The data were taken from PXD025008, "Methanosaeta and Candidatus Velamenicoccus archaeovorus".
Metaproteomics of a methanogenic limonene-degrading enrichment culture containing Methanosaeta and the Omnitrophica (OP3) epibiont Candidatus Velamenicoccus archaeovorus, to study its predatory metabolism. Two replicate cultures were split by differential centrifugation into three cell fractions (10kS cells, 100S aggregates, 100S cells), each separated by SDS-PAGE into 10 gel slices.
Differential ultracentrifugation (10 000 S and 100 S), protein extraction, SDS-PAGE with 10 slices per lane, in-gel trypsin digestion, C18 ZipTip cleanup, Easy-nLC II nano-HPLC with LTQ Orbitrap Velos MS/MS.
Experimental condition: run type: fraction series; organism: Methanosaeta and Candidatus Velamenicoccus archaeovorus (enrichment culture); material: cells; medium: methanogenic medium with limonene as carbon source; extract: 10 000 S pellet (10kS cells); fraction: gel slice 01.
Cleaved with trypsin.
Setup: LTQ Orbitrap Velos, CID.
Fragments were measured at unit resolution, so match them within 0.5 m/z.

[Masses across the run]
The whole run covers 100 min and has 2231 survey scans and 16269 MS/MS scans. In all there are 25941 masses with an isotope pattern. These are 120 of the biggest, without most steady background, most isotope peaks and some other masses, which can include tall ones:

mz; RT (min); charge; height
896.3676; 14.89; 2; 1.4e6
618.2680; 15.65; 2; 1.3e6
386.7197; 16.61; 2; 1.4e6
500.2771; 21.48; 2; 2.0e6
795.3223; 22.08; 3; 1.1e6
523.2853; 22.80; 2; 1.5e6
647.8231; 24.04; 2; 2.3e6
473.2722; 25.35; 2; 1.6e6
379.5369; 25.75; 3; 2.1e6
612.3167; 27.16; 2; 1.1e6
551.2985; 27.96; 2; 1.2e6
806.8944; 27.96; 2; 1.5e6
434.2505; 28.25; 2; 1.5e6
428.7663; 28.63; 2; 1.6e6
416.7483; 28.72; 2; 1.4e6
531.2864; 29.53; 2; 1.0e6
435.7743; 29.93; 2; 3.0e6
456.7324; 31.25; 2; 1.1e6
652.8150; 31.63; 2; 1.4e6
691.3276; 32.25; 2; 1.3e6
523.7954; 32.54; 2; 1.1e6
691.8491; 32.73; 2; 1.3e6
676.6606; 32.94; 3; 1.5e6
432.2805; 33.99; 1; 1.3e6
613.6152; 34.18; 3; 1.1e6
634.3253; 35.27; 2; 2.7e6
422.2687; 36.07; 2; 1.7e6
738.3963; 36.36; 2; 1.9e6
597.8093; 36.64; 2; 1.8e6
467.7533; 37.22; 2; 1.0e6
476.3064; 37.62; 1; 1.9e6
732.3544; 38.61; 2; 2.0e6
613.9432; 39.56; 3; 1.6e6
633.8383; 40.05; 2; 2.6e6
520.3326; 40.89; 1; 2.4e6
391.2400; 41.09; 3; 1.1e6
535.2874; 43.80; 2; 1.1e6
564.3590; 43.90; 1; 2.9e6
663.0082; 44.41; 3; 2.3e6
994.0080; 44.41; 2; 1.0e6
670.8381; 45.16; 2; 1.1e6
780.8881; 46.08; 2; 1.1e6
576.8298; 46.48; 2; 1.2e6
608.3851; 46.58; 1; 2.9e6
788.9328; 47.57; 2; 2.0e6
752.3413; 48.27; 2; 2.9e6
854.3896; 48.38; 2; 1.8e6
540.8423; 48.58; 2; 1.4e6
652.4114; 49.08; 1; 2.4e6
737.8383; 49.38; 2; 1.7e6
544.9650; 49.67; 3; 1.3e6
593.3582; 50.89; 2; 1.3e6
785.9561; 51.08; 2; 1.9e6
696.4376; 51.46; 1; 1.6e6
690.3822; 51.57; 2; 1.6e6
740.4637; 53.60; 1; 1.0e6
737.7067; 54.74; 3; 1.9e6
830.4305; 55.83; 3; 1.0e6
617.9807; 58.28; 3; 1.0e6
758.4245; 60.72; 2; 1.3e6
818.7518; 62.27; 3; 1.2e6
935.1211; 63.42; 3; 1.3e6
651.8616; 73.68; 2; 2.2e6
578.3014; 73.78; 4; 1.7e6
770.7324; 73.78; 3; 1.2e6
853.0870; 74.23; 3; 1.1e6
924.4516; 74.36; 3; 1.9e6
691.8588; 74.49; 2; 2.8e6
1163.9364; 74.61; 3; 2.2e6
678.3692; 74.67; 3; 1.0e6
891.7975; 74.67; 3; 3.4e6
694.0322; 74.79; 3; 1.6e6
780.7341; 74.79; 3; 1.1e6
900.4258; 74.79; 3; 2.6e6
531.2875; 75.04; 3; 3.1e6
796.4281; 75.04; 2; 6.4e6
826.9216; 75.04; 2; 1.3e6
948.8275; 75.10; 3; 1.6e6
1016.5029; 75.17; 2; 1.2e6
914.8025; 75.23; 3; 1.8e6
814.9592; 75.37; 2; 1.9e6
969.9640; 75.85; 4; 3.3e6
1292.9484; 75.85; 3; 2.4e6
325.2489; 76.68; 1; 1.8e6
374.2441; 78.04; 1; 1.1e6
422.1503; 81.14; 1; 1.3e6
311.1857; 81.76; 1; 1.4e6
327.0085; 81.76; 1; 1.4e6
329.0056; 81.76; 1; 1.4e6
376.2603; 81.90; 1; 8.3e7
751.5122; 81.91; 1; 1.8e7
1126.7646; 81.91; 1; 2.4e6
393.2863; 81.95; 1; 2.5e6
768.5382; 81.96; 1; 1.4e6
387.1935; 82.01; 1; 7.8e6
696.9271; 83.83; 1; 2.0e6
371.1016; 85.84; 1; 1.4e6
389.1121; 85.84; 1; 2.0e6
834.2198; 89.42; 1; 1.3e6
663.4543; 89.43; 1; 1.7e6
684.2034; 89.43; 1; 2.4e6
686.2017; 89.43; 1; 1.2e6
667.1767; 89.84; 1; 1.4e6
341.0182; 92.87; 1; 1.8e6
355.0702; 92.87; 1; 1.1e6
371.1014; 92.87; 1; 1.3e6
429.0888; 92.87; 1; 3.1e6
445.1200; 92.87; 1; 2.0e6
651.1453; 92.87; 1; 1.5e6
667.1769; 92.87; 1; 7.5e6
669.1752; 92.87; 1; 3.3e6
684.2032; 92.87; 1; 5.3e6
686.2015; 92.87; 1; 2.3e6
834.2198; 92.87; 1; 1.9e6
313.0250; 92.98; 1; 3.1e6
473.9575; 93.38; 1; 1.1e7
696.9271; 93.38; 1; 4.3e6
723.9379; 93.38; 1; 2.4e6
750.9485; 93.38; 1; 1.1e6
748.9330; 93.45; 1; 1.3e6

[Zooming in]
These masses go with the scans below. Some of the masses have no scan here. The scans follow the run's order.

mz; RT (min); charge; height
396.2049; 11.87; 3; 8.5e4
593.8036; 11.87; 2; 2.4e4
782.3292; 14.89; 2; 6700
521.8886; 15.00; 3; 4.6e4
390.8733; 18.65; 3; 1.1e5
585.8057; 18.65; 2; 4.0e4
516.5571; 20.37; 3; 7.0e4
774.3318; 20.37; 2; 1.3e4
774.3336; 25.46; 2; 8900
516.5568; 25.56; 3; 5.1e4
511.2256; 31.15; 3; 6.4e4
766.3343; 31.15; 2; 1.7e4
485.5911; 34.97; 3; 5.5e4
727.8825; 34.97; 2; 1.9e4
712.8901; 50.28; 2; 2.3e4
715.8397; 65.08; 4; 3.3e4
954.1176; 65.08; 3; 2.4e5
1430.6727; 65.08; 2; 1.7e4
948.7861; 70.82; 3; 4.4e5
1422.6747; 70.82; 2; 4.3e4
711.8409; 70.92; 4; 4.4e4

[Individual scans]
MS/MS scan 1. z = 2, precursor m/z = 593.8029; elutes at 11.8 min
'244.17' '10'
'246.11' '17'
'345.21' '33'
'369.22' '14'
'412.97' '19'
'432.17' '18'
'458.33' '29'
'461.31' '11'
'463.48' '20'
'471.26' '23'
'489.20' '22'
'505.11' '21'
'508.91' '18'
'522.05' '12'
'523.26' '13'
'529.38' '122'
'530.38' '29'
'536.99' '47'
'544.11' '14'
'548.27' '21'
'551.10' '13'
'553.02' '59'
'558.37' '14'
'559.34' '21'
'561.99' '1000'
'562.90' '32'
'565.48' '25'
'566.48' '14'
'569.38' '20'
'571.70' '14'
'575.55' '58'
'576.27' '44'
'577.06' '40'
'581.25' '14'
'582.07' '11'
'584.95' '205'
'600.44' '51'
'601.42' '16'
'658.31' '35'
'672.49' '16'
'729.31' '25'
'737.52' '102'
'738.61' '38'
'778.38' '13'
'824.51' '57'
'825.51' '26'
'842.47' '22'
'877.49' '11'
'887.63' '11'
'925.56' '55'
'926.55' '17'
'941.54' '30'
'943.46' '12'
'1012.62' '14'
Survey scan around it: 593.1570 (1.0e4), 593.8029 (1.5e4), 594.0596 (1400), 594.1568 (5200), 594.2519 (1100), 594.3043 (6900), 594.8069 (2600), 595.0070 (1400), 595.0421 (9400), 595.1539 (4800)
Proposed sequence: GGM[Oxidation]TSHAALVAR (high, 99%)
Fragment assignments: 458.33 = y4; 463.48 = y9 2+; 529.38 = y5; 530.38 = y5 isotope; 536.99 = y10 2+; 559.34 = a6; 565.48 = y11 2+; 584.95 = parent-H2O 2+; 600.44 = y6; 601.42 = y6 isotope; 658.31 = b7; 729.31 = b8; 737.52 = y7; 738.61 = y7 isotope; 824.51 = y8; 825.51 = y8 isotope; 842.47 = b9; 925.56 = y9; 926.55 = y9 isotope; 941.54 = b10

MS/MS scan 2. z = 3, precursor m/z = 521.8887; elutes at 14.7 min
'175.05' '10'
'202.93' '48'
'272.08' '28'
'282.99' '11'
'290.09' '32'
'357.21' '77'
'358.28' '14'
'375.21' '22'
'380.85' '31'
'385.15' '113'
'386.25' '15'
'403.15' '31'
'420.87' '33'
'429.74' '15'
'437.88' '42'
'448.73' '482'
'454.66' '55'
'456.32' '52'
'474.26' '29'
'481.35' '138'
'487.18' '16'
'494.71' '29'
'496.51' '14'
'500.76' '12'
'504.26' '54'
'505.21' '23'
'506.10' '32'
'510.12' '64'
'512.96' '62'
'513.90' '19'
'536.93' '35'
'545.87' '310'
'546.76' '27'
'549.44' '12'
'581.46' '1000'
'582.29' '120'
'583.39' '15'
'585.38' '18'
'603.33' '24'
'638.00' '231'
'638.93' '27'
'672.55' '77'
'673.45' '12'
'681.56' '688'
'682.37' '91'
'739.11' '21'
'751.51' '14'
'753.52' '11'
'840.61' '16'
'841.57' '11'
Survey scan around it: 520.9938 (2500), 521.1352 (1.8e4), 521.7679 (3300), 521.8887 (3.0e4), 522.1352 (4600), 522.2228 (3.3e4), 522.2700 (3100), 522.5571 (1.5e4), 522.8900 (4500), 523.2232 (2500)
Proposed sequence: SDSLAESNPM[Oxidation]M[Oxidation]GHR (high, 99%)
Fragment assignments: 202.93 = b2; 272.08 = b3-H2O; 290.09 = b3; 375.21 = a4; 380.85 = y6 2+; 385.15 = b4-H2O; 386.25 = b4-H2O isotope; 403.15 = b4; 437.88 = y7 2+; 448.73 = y12-H2O 3+; 474.26 = b5; 481.35 = y8 2+; 545.87 = y9 2+; 581.46 = y10 2+; 603.33 = b6; 638.00 = y11 2+; 681.56 = y12 2+; 739.11 = y13 2+

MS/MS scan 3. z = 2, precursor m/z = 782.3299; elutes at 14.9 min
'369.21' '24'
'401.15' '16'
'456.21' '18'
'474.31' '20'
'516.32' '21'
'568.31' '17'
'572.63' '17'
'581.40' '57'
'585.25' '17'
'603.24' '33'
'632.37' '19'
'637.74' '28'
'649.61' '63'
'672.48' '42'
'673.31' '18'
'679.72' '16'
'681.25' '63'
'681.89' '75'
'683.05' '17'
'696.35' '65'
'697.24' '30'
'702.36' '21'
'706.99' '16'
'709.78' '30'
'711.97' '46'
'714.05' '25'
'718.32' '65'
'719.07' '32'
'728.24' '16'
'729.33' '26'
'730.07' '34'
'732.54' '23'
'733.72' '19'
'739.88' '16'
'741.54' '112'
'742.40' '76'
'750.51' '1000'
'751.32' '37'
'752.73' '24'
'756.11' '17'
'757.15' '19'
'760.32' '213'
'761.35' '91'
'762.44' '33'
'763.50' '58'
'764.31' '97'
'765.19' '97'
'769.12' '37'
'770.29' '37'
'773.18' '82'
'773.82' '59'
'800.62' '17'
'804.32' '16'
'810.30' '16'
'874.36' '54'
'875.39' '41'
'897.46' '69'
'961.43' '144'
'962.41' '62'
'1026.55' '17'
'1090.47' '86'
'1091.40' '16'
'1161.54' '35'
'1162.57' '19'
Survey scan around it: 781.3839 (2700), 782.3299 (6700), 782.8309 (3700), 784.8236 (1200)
Proposed sequence: SDSLAESNPM[Oxidation]M[Oxidation]GHR (high, 99%)
Fragment assignments: 369.21 = y3; 516.32 = y4; 581.40 = y10 2+; 603.24 = b6; 760.32 = y6; 761.35 = y6 isotope; 773.18 = parent-H2O 2+; 874.36 = y7; 961.43 = y8; 962.41 = y8 isotope; 1090.47 = y9; 1091.40 = y9 isotope; 1161.54 = y10; 1162.57 = y10 isotope

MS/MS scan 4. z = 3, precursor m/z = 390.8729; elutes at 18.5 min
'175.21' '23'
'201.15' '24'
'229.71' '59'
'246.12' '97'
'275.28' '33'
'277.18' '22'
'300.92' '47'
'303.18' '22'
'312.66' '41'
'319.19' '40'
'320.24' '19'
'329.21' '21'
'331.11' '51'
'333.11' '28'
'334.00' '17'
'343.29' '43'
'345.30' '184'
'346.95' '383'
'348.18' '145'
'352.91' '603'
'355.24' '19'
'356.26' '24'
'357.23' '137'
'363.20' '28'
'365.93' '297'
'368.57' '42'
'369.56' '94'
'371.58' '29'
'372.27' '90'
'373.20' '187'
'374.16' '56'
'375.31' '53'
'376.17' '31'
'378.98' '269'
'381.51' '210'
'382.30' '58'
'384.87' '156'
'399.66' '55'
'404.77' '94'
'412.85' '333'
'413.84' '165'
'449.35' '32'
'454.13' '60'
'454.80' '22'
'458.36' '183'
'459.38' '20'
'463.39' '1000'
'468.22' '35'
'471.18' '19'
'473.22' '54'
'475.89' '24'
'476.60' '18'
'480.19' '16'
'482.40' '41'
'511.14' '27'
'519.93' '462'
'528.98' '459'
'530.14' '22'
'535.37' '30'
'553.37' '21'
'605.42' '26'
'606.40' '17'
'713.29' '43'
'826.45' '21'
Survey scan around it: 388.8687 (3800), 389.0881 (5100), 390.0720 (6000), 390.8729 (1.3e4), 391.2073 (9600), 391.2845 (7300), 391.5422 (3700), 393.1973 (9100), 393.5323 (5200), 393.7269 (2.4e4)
Relative to scan 1, the neutral mass is about 15.99 Da lighter. Shared peaks include scan 1's y4. Moved by the same mass, divided by the ion's charge: that scan's b8 to 713.29, b9 to 826.45, y10 2+ to 528.98.
Proposed sequence: GGMTSHAALVAR (high, 99%)
Fragment assignments: 175.21 = y1; 246.12 = y2 or b3; 300.92 = y6 2+; 329.21 = b4-H2O; 345.30 = y3; 346.95 = b4; 352.91 = y10 3+; 357.23 = b8 2+; 369.56 = y7 2+; 372.27 = y11 3+; 384.87 = parent-H2O 3+; 404.77 = b9-H2O 2+; 412.85 = y8 2+; 458.36 = y4; 459.38 = y4 isotope; 463.39 = y9 2+ or b10 2+; 519.93 = y10-H2O 2+; 528.98 = y10 2+; 713.29 = b8; 826.45 = b9

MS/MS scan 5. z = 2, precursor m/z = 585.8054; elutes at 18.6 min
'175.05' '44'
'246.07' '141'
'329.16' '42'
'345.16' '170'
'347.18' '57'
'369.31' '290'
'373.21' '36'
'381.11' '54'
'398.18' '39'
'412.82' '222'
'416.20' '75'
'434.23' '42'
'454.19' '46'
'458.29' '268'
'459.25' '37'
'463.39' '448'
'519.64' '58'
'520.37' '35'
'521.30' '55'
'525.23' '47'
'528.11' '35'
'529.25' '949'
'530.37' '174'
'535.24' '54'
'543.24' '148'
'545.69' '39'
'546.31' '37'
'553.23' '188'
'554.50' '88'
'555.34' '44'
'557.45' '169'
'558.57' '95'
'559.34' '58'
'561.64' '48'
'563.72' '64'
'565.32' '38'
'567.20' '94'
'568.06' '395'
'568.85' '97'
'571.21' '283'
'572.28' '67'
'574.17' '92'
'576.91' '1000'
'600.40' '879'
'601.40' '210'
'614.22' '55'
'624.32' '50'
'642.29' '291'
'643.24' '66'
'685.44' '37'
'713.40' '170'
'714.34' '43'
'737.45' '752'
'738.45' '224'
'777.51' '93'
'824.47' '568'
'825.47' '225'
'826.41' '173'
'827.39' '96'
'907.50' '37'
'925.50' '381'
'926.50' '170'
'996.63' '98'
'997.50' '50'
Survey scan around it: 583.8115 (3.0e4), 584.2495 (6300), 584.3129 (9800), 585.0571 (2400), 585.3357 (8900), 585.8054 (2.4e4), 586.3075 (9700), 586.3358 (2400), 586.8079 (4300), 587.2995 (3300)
Same neutral mass as scan 4, at another charge and at about the same time. Recurring here: scan 4's b4, b8, b9, y1, y3, y4, y7 2+ and y8 2+.
Proposed sequence: GGMTSHAALVAR (high, 99%)
Fragment assignments: 175.05 = y1; 246.07 = b3 or y2; 329.16 = b4-H2O; 345.16 = y3; 347.18 = b4; 369.31 = y7 2+; 412.82 = y8 2+; 416.20 = b5-H2O; 434.23 = b5; 458.29 = y4; 459.25 = y4 isotope; 463.39 = y9 2+ or b10 2+; 529.25 = y5; 530.37 = y5 isotope; 543.24 = a6; 553.23 = b6-H2O; 557.45 = y11 2+; 571.21 = b6; 572.28 = b6 isotope; 576.91 = parent-H2O 2+; 600.40 = y6; 601.40 = y6 isotope; 614.22 = a7; 624.32 = b7-H2O; 642.29 = b7; 643.24 = b7 isotope; 713.40 = b8; 714.34 = b8 isotope; 737.45 = y7; 738.45 = y7 isotope; 824.47 = y8; 825.47 = y8 isotope; 826.41 = b9; 827.39 = b9 isotope; 925.50 = y9; 926.50 = y9 isotope; 996.63 = b11; 997.50 = b11 isotope

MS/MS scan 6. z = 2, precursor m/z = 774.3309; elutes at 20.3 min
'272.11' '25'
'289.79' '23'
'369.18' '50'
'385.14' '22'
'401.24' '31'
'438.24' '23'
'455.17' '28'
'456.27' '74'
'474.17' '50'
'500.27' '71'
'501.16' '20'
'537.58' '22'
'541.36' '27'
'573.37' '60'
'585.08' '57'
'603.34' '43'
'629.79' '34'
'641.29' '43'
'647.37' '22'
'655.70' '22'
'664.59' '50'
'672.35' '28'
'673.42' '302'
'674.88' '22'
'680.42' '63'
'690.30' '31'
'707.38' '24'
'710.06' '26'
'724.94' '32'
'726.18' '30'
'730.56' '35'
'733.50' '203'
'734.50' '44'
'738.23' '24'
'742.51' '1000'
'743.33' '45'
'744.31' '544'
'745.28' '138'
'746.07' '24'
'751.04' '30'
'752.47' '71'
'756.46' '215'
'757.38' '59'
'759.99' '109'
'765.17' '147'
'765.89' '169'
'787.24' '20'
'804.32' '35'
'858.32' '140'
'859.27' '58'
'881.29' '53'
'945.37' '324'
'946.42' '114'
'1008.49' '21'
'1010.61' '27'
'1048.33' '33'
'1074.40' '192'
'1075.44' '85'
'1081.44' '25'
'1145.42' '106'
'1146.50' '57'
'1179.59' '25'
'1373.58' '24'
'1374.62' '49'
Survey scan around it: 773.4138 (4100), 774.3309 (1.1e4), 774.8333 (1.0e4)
Relative to scan 2, the neutral mass is about 16.00 Da lighter. Shared peaks include that scan's b5 and b6. Moved by the same mass, divided by the ion's charge: scan 2's y10 2+ to 573.37, y11 2+ to 629.79, y12 2+ to 673.42.
Proposed sequence: SDSLAESNPM[Oxidation]MGHR (fairly high, 90%); or SDSLAESNPMM[Oxidation]GHR (very low, 5%)
These differ only in where the modification sits.
Fragment assignments, taking the likeliest candidate: 272.11 = b3-H2O; 369.18 = y3; 385.14 = b4-H2O; 456.27 = b5-H2O; 474.17 = b5; 500.27 = y4; 501.16 = y4 isotope; 573.37 = y10 2+; 603.34 = b6; 629.79 = y11 2+; 647.37 = y5; 672.35 = b7-H2O; 673.42 = y12 2+; 690.30 = b7; 744.31 = y6; 745.28 = y6 isotope; 765.17 = parent-H2O 2+; 787.24 = b8-NH3; 804.32 = b8; 858.32 = y7; 859.27 = y7 isotope; 945.37 = y8; 946.42 = y8 isotope; 1048.33 = b10; 1074.40 = y9; 1075.44 = y9 isotope; 1145.42 = y10; 1146.50 = y10 isotope; 1373.58 = b13

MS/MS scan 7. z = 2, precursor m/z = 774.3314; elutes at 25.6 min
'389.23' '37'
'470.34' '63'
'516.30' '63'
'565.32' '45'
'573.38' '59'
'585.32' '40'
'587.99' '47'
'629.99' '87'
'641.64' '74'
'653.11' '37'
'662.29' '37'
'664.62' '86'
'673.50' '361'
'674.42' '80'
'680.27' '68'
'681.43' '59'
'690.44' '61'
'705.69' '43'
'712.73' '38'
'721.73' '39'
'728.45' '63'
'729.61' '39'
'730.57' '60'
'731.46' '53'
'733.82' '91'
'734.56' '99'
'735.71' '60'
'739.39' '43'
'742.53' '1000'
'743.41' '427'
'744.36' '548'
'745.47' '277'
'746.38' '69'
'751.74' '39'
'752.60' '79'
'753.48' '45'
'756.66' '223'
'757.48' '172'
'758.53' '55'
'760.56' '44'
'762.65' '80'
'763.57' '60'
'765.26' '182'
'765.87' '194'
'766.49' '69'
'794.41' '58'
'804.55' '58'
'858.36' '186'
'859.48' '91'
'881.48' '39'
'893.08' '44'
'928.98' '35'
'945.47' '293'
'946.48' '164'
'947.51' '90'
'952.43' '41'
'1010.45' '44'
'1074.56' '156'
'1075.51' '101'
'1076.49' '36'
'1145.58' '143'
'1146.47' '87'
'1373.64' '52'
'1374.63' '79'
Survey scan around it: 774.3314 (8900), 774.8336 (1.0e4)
The same precursor as scan 6, but 5 min later. A modification may sit on another residue here, which would move the fragments between the two sites. Shared peaks include that scan's y6, y7, y8, y9, y10, y10 2+, y11 2+ and y12 2+.
Proposed sequence: SDSLAESNPMM[Oxidation]GHR (fairly high, 85%); or SDSLAESNPM[Oxidation]MGHR (very low, 15%)
These differ only in where the modification sits.
Fragment assignments, taking the likeliest candidate: 516.30 = y4; 573.38 = y10 2+; 585.32 = b6-H2O; 629.99 = y11 2+; 673.50 = y12 2+; 690.44 = b7; 744.36 = y6; 745.47 = y6 isotope; 765.26 = parent-H2O 2+; 858.36 = y7; 859.48 = y7 isotope; 945.47 = y8; 946.48 = y8 isotope; 1074.56 = y9; 1075.51 = y9 isotope; 1145.58 = y10; 1146.47 = y10 isotope; 1373.64 = b13

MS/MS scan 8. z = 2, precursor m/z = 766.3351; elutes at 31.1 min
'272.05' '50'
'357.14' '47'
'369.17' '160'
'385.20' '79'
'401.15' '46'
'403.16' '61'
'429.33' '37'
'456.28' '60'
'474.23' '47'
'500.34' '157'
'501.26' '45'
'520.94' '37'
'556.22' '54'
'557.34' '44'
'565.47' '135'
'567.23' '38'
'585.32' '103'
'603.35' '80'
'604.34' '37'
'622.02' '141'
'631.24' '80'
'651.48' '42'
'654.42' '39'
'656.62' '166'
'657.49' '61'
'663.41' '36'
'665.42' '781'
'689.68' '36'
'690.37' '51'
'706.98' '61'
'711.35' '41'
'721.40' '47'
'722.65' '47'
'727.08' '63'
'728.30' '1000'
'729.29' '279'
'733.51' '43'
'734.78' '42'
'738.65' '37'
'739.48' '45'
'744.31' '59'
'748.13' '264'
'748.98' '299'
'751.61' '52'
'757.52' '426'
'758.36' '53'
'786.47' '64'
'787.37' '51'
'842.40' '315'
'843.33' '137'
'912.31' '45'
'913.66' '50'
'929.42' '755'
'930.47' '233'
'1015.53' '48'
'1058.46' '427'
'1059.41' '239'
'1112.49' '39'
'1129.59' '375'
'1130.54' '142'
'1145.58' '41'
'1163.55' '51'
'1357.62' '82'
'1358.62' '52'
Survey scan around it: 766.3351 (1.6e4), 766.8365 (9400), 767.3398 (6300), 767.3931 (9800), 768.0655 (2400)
Relative to scan 6, the neutral mass is about 15.99 Da lighter. Shared peaks include scan 6's b5, b6, b7, y3 and y4. Moved by the same mass: scan 6's b13 to 1357.62, y5 to 631.24, y6 to 728.30, y7 to 842.40, y8 to 929.42.
Proposed sequence: SDSLAESNPMMGHR (high, 99%)
Fragment assignments: 272.05 = b3-H2O; 369.17 = y3; 385.20 = b4-H2O; 403.16 = b4; 474.23 = b5; 500.34 = y4; 501.26 = y4 isotope; 565.47 = y10 2+; 585.32 = b6-H2O; 603.35 = b6; 604.34 = b6 isotope; 622.02 = y11 2+; 631.24 = y5; 665.42 = y12 2+; 690.37 = b7; 711.35 = y6-NH3; 728.30 = y6; 729.29 = y6 isotope; 757.52 = parent-H2O 2+; 786.47 = b8-H2O; 842.40 = y7; 843.33 = y7 isotope; 912.31 = y8-NH3; 929.42 = y8; 930.47 = y8 isotope; 1015.53 = b10-NH3; 1058.46 = y9; 1059.41 = y9 isotope; 1112.49 = y10-NH3; 1129.59 = y10; 1130.54 = y10 isotope; 1145.58 = b11-H2O; 1163.55 = b11; 1357.62 = b13; 1358.62 = b13 isotope

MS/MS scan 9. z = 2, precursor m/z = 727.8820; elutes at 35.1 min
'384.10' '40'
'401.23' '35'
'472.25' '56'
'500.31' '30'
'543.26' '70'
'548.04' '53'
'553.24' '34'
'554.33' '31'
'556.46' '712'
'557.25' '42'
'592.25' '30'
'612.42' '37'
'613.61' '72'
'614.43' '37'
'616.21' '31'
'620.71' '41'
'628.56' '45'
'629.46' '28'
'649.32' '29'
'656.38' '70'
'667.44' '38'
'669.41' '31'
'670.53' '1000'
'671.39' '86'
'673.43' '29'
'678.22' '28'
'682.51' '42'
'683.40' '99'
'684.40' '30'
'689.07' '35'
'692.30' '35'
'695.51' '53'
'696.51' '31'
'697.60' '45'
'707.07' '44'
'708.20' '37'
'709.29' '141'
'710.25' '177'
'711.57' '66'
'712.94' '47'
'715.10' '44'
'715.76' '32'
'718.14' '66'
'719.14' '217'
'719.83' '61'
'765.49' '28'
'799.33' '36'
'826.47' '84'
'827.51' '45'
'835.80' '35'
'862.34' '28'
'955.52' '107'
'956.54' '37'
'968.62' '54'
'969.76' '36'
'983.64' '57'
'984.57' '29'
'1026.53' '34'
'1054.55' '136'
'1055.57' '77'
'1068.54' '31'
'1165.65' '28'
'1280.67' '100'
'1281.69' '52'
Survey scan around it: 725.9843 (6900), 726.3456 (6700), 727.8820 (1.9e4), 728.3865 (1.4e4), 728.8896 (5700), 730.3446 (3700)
Proposed sequence: DIDREAVLAAPER (high, 99%)
Fragment assignments: 401.23 = y3; 500.31 = b4; 543.26 = y5; 556.46 = y10 2+; 656.38 = y6; 670.53 = y12 2+; 683.40 = b6-NH3; 684.40 = b6-NH3 isotope; 719.14 = parent-H2O 2+; 799.33 = b7; 826.47 = y8; 827.51 = y8 isotope; 955.52 = y9; 956.54 = y9 isotope; 983.64 = b9; 984.57 = b9 isotope; 1026.53 = a10; 1054.55 = b10; 1055.57 = b10 isotope; 1280.67 = b12; 1281.69 = b12 isotope

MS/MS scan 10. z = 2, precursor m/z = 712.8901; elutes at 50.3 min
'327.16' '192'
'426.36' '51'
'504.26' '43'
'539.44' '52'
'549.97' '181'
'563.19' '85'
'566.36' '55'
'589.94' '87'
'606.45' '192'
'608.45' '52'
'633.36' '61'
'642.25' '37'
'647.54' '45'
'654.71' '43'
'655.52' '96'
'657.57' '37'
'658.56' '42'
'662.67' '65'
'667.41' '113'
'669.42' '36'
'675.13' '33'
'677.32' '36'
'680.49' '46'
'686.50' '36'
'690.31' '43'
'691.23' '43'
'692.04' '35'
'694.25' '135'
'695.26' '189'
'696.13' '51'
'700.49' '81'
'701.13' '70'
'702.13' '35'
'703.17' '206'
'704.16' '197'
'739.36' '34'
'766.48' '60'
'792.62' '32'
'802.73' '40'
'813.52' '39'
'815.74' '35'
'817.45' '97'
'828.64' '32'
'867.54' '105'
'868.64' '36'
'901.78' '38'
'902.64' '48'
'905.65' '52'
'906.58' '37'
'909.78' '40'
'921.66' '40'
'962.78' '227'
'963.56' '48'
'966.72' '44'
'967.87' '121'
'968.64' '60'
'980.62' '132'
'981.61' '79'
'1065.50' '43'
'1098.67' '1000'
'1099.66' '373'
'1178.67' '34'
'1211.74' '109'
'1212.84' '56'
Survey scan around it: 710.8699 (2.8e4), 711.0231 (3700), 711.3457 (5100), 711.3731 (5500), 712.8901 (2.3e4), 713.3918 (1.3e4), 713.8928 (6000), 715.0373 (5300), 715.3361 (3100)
Proposed sequence: NVIPALIAEGQGDK (high, 99%)
Fragment assignments: 327.16 = b3; 504.26 = y5; 549.97 = y11 2+; 606.45 = y12 2+; 608.45 = b6; 633.36 = y6; 792.62 = b8; 817.45 = y8; 921.66 = b9; 1098.67 = y11; 1099.66 = y11 isotope; 1211.74 = y12; 1212.84 = y12 isotope

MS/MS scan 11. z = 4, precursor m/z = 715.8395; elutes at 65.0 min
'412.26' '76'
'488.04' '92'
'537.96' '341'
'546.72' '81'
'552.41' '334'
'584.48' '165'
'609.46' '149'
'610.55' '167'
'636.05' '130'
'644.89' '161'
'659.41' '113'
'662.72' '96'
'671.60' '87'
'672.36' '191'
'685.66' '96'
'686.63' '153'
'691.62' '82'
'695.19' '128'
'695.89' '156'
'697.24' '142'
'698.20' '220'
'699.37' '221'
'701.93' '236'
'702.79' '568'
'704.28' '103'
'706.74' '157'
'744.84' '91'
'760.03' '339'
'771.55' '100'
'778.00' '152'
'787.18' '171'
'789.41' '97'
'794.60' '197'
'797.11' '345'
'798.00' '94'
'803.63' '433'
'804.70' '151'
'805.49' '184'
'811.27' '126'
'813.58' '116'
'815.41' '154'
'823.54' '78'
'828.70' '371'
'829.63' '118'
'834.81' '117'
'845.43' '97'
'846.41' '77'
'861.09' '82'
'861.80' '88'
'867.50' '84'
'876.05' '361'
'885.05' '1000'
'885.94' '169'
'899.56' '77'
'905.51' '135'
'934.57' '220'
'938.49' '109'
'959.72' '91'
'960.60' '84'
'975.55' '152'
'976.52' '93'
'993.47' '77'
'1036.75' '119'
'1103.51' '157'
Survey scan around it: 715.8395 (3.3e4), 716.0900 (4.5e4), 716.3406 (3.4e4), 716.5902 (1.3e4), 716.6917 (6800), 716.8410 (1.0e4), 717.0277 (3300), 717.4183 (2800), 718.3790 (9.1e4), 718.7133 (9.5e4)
Proposed sequence: SATVAPYVGFVYSETANPTGM[Oxidation]EVYYK (fairly high, 90%)
Fragment assignments: 412.26 = b5-H2O; 552.41 = y9 2+; 609.46 = y10 2+; 760.03 = y13 2+; 787.18 = b15 2+; 789.41 = b8; 803.63 = y14 2+; 876.05 = y15-H2O 2+; 885.05 = y15 2+; 905.51 = y7; 934.57 = y16 2+; 975.55 = b10-H2O; 976.52 = b10-H2O isotope; 993.47 = b10; 1036.75 = y18 2+; 1103.51 = y9

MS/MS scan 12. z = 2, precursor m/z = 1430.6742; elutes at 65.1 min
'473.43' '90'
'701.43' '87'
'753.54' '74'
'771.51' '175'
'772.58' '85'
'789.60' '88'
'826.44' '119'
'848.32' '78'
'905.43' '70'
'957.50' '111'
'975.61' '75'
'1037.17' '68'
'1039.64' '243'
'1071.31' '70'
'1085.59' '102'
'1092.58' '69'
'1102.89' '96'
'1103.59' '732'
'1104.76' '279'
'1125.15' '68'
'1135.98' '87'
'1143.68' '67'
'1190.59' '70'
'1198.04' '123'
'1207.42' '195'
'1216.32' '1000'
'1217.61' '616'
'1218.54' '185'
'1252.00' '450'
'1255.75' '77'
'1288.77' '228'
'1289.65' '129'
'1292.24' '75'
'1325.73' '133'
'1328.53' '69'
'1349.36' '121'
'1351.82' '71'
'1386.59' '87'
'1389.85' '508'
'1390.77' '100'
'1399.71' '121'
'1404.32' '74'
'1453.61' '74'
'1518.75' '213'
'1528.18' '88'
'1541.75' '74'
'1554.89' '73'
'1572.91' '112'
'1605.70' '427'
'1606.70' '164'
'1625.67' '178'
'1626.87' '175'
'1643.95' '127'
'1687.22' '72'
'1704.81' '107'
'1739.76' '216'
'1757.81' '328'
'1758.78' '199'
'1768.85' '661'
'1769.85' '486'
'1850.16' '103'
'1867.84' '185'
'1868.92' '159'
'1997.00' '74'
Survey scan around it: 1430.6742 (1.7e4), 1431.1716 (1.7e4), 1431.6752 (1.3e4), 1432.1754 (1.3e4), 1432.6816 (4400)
Same neutral mass as scan 11, at another charge and at about the same time. Recurring here: that scan's b8, y7 and y9.
Proposed sequence: SATVAPYVGFVYSETANPTGM[Oxidation]EVYYK (high, 99%)
Fragment assignments: 473.43 = y3; 701.43 = y5; 771.51 = b8-H2O; 772.58 = b8-H2O isotope; 789.60 = b8; 848.32 = y6; 905.43 = y7; 975.61 = b10-H2O; 1085.59 = y9-H2O; 1092.58 = b11; 1103.59 = y9; 1104.76 = y9 isotope; 1216.32 = y21 2+; 1217.61 = y10; 1218.54 = y10 isotope; 1252.00 = y22 2+; 1255.75 = b12; 1288.77 = y11; 1289.65 = y11 isotope; 1292.24 = y23-H2O 2+; 1351.82 = y24 2+; 1389.85 = y12; 1390.77 = y12 isotope; 1453.61 = b14-H2O; 1518.75 = y13; 1554.89 = b15-H2O; 1572.91 = b15; 1605.70 = y14; 1606.70 = y14 isotope; 1625.67 = b16-H2O; 1643.95 = b16; 1739.76 = b17-H2O; 1757.81 = b17; 1758.78 = b17 isotope; 1768.85 = y15; 1769.85 = y15 isotope; 1867.84 = y16; 1868.92 = y16 isotope; 1997.00 = y17-H2O

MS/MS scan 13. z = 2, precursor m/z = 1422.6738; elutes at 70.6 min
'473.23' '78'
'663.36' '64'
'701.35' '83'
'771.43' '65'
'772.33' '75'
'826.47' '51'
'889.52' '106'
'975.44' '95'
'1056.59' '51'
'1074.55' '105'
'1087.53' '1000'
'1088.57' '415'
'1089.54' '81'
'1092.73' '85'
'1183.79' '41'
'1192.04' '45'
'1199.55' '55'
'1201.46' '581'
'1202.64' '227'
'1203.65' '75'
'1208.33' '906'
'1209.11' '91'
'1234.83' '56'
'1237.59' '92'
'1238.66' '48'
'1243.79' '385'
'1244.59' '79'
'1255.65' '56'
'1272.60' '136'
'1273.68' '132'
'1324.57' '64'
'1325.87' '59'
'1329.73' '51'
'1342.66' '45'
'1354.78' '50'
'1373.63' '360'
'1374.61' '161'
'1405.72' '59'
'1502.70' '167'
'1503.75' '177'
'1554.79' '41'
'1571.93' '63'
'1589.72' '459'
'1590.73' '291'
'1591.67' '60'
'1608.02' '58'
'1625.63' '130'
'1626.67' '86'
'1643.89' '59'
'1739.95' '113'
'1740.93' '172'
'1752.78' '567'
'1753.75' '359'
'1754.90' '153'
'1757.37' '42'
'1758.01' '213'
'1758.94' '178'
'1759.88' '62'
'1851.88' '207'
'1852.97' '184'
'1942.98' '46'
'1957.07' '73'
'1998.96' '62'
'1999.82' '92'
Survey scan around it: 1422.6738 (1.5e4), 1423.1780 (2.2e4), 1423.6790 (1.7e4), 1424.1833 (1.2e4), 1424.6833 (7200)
Relative to scan 12, this peptide measures about 16.00 Da lighter. Recurring here: scan 12's b11, b12, b16, b17, y3 and y5. Moved by the same mass: that scan's y7 to 889.52, y9 to 1087.53, y10 to 1201.46, y11 to 1272.60, y12 to 1373.63.
Proposed sequence: SATVAPYVGFVYSETANPTGMEVYYK (high, 99%)
Fragment assignments: 473.23 = y3; 701.35 = y5; 771.43 = b8-H2O; 889.52 = y7; 975.44 = b10-H2O; 1074.55 = b11-H2O; 1087.53 = y9; 1088.57 = y9 isotope; 1092.73 = b11; 1201.46 = y10; 1202.64 = y10 isotope; 1208.33 = y21 2+; 1237.59 = b12-H2O; 1243.79 = y22 2+; 1255.65 = b12; 1272.60 = y11; 1273.68 = y11 isotope; 1324.57 = b13-H2O; 1342.66 = b13; 1373.63 = y12; 1374.61 = y12 isotope; 1502.70 = y13; 1503.75 = y13 isotope; 1554.79 = b15-H2O; 1589.72 = y14; 1590.73 = y14 isotope; 1643.89 = b16; 1739.95 = b17-H2O; 1740.93 = b17-NH3; 1752.78 = y15; 1753.75 = y15 isotope; 1758.01 = b17; 1758.94 = b17 isotope; 1851.88 = y16; 1852.97 = y16 isotope; 1998.96 = y17; 1999.82 = y17 isotope

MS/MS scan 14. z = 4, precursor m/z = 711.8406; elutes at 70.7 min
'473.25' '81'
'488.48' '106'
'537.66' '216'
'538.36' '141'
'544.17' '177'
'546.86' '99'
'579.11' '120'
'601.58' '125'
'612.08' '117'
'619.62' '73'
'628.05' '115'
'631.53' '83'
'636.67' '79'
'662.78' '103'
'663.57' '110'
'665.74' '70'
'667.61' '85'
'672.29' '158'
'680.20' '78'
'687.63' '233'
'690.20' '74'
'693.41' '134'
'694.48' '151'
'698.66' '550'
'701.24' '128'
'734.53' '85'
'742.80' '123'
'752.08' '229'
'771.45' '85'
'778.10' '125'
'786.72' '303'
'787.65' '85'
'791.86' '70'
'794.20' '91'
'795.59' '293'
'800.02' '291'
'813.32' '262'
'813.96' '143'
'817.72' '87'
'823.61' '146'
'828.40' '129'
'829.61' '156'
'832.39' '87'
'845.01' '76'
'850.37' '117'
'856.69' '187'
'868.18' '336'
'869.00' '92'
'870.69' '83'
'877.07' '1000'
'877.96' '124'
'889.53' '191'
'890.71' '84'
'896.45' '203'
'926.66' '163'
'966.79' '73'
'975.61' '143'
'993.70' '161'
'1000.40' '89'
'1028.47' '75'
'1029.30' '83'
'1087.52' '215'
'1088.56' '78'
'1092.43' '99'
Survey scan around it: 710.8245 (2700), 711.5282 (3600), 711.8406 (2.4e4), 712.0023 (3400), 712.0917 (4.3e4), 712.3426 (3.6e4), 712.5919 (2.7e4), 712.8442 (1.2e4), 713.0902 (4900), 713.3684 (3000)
The same neutral mass as scan 13, in a different charge state and at about the same time. Shared peaks include scan 13's y3, y7 and y9.
Proposed sequence: SATVAPYVGFVYSETANPTGMEVYYK (high, 99%)
Fragment assignments: 473.25 = y3; 690.20 = b7; 752.08 = y13 2+; 771.45 = b8-H2O; 786.72 = b15 2+ or y14-H2O 2+; 795.59 = y14 2+; 832.39 = y6; 868.18 = y15-H2O 2+; 877.07 = y15 2+; 889.53 = y7; 890.71 = y7 isotope; 926.66 = y16 2+; 975.61 = b10-H2O; 993.70 = b10; 1000.40 = y17 2+; 1028.47 = y18 2+; 1087.52 = y9; 1088.56 = y9 isotope

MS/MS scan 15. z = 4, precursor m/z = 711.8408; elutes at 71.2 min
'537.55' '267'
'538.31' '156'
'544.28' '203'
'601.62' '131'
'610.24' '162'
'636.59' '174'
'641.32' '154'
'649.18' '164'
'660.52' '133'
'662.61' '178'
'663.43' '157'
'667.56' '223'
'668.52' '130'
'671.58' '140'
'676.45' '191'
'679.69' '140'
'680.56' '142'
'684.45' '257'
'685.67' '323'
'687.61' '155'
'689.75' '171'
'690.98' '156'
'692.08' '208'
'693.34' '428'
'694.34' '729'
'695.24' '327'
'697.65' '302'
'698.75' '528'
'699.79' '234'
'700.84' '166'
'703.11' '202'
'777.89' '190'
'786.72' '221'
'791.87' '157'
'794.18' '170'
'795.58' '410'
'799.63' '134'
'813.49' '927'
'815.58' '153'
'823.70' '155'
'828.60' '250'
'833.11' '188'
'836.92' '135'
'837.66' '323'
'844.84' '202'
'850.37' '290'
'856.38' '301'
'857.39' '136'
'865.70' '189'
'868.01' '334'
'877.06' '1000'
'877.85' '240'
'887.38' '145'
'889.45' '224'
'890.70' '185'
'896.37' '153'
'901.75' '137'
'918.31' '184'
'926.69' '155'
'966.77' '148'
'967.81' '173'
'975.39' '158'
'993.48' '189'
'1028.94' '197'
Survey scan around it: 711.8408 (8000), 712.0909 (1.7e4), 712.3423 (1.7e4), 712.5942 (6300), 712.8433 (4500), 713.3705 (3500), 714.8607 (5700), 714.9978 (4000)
The same precursor as scan 14 and at about the same time. The peaks in common include scan 14's b10, y7, y14 2+, y15 2+ and y16 2+.
Proposed sequence: SATVAPYVGFVYSETANPTGMEVYYK (fairly high, 90%)
Fragment assignments: 795.58 = y14 2+; 813.49 = b16-H2O 2+; 877.06 = y15 2+; 889.45 = y7; 926.69 = y16 2+; 993.48 = b10

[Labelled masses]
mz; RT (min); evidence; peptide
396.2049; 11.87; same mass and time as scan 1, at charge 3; GGM[Oxidation]TSHAALVAR
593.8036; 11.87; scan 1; GGM[Oxidation]TSHAALVAR
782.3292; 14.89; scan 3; SDSLAESNPM[Oxidation]M[Oxidation]GHR
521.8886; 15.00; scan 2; SDSLAESNPM[Oxidation]M[Oxidation]GHR
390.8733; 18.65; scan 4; GGMTSHAALVAR
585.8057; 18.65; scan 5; GGMTSHAALVAR
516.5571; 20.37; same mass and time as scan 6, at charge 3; SDSLAESNPM[Oxidation]MGHR (site uncertain)
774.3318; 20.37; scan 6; SDSLAESNPM[Oxidation]MGHR (site uncertain)
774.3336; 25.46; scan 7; SDSLAESNPMM[Oxidation]GHR (site uncertain)
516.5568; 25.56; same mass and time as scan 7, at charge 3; SDSLAESNPMM[Oxidation]GHR (site uncertain)
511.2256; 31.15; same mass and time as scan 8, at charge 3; SDSLAESNPMMGHR
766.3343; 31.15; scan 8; SDSLAESNPMMGHR
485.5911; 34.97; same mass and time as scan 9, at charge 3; DIDREAVLAAPER
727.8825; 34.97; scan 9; DIDREAVLAAPER
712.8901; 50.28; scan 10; NVIPALIAEGQGDK
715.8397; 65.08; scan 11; SATVAPYVGFVYSETANPTGM[Oxidation]EVYYK
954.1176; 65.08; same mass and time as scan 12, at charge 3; SATVAPYVGFVYSETANPTGM[Oxidation]EVYYK
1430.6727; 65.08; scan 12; SATVAPYVGFVYSETANPTGM[Oxidation]EVYYK
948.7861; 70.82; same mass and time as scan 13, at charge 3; SATVAPYVGFVYSETANPTGMEVYYK
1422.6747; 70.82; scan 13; SATVAPYVGFVYSETANPTGMEVYYK
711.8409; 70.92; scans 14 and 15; SATVAPYVGFVYSETANPTGMEVYYK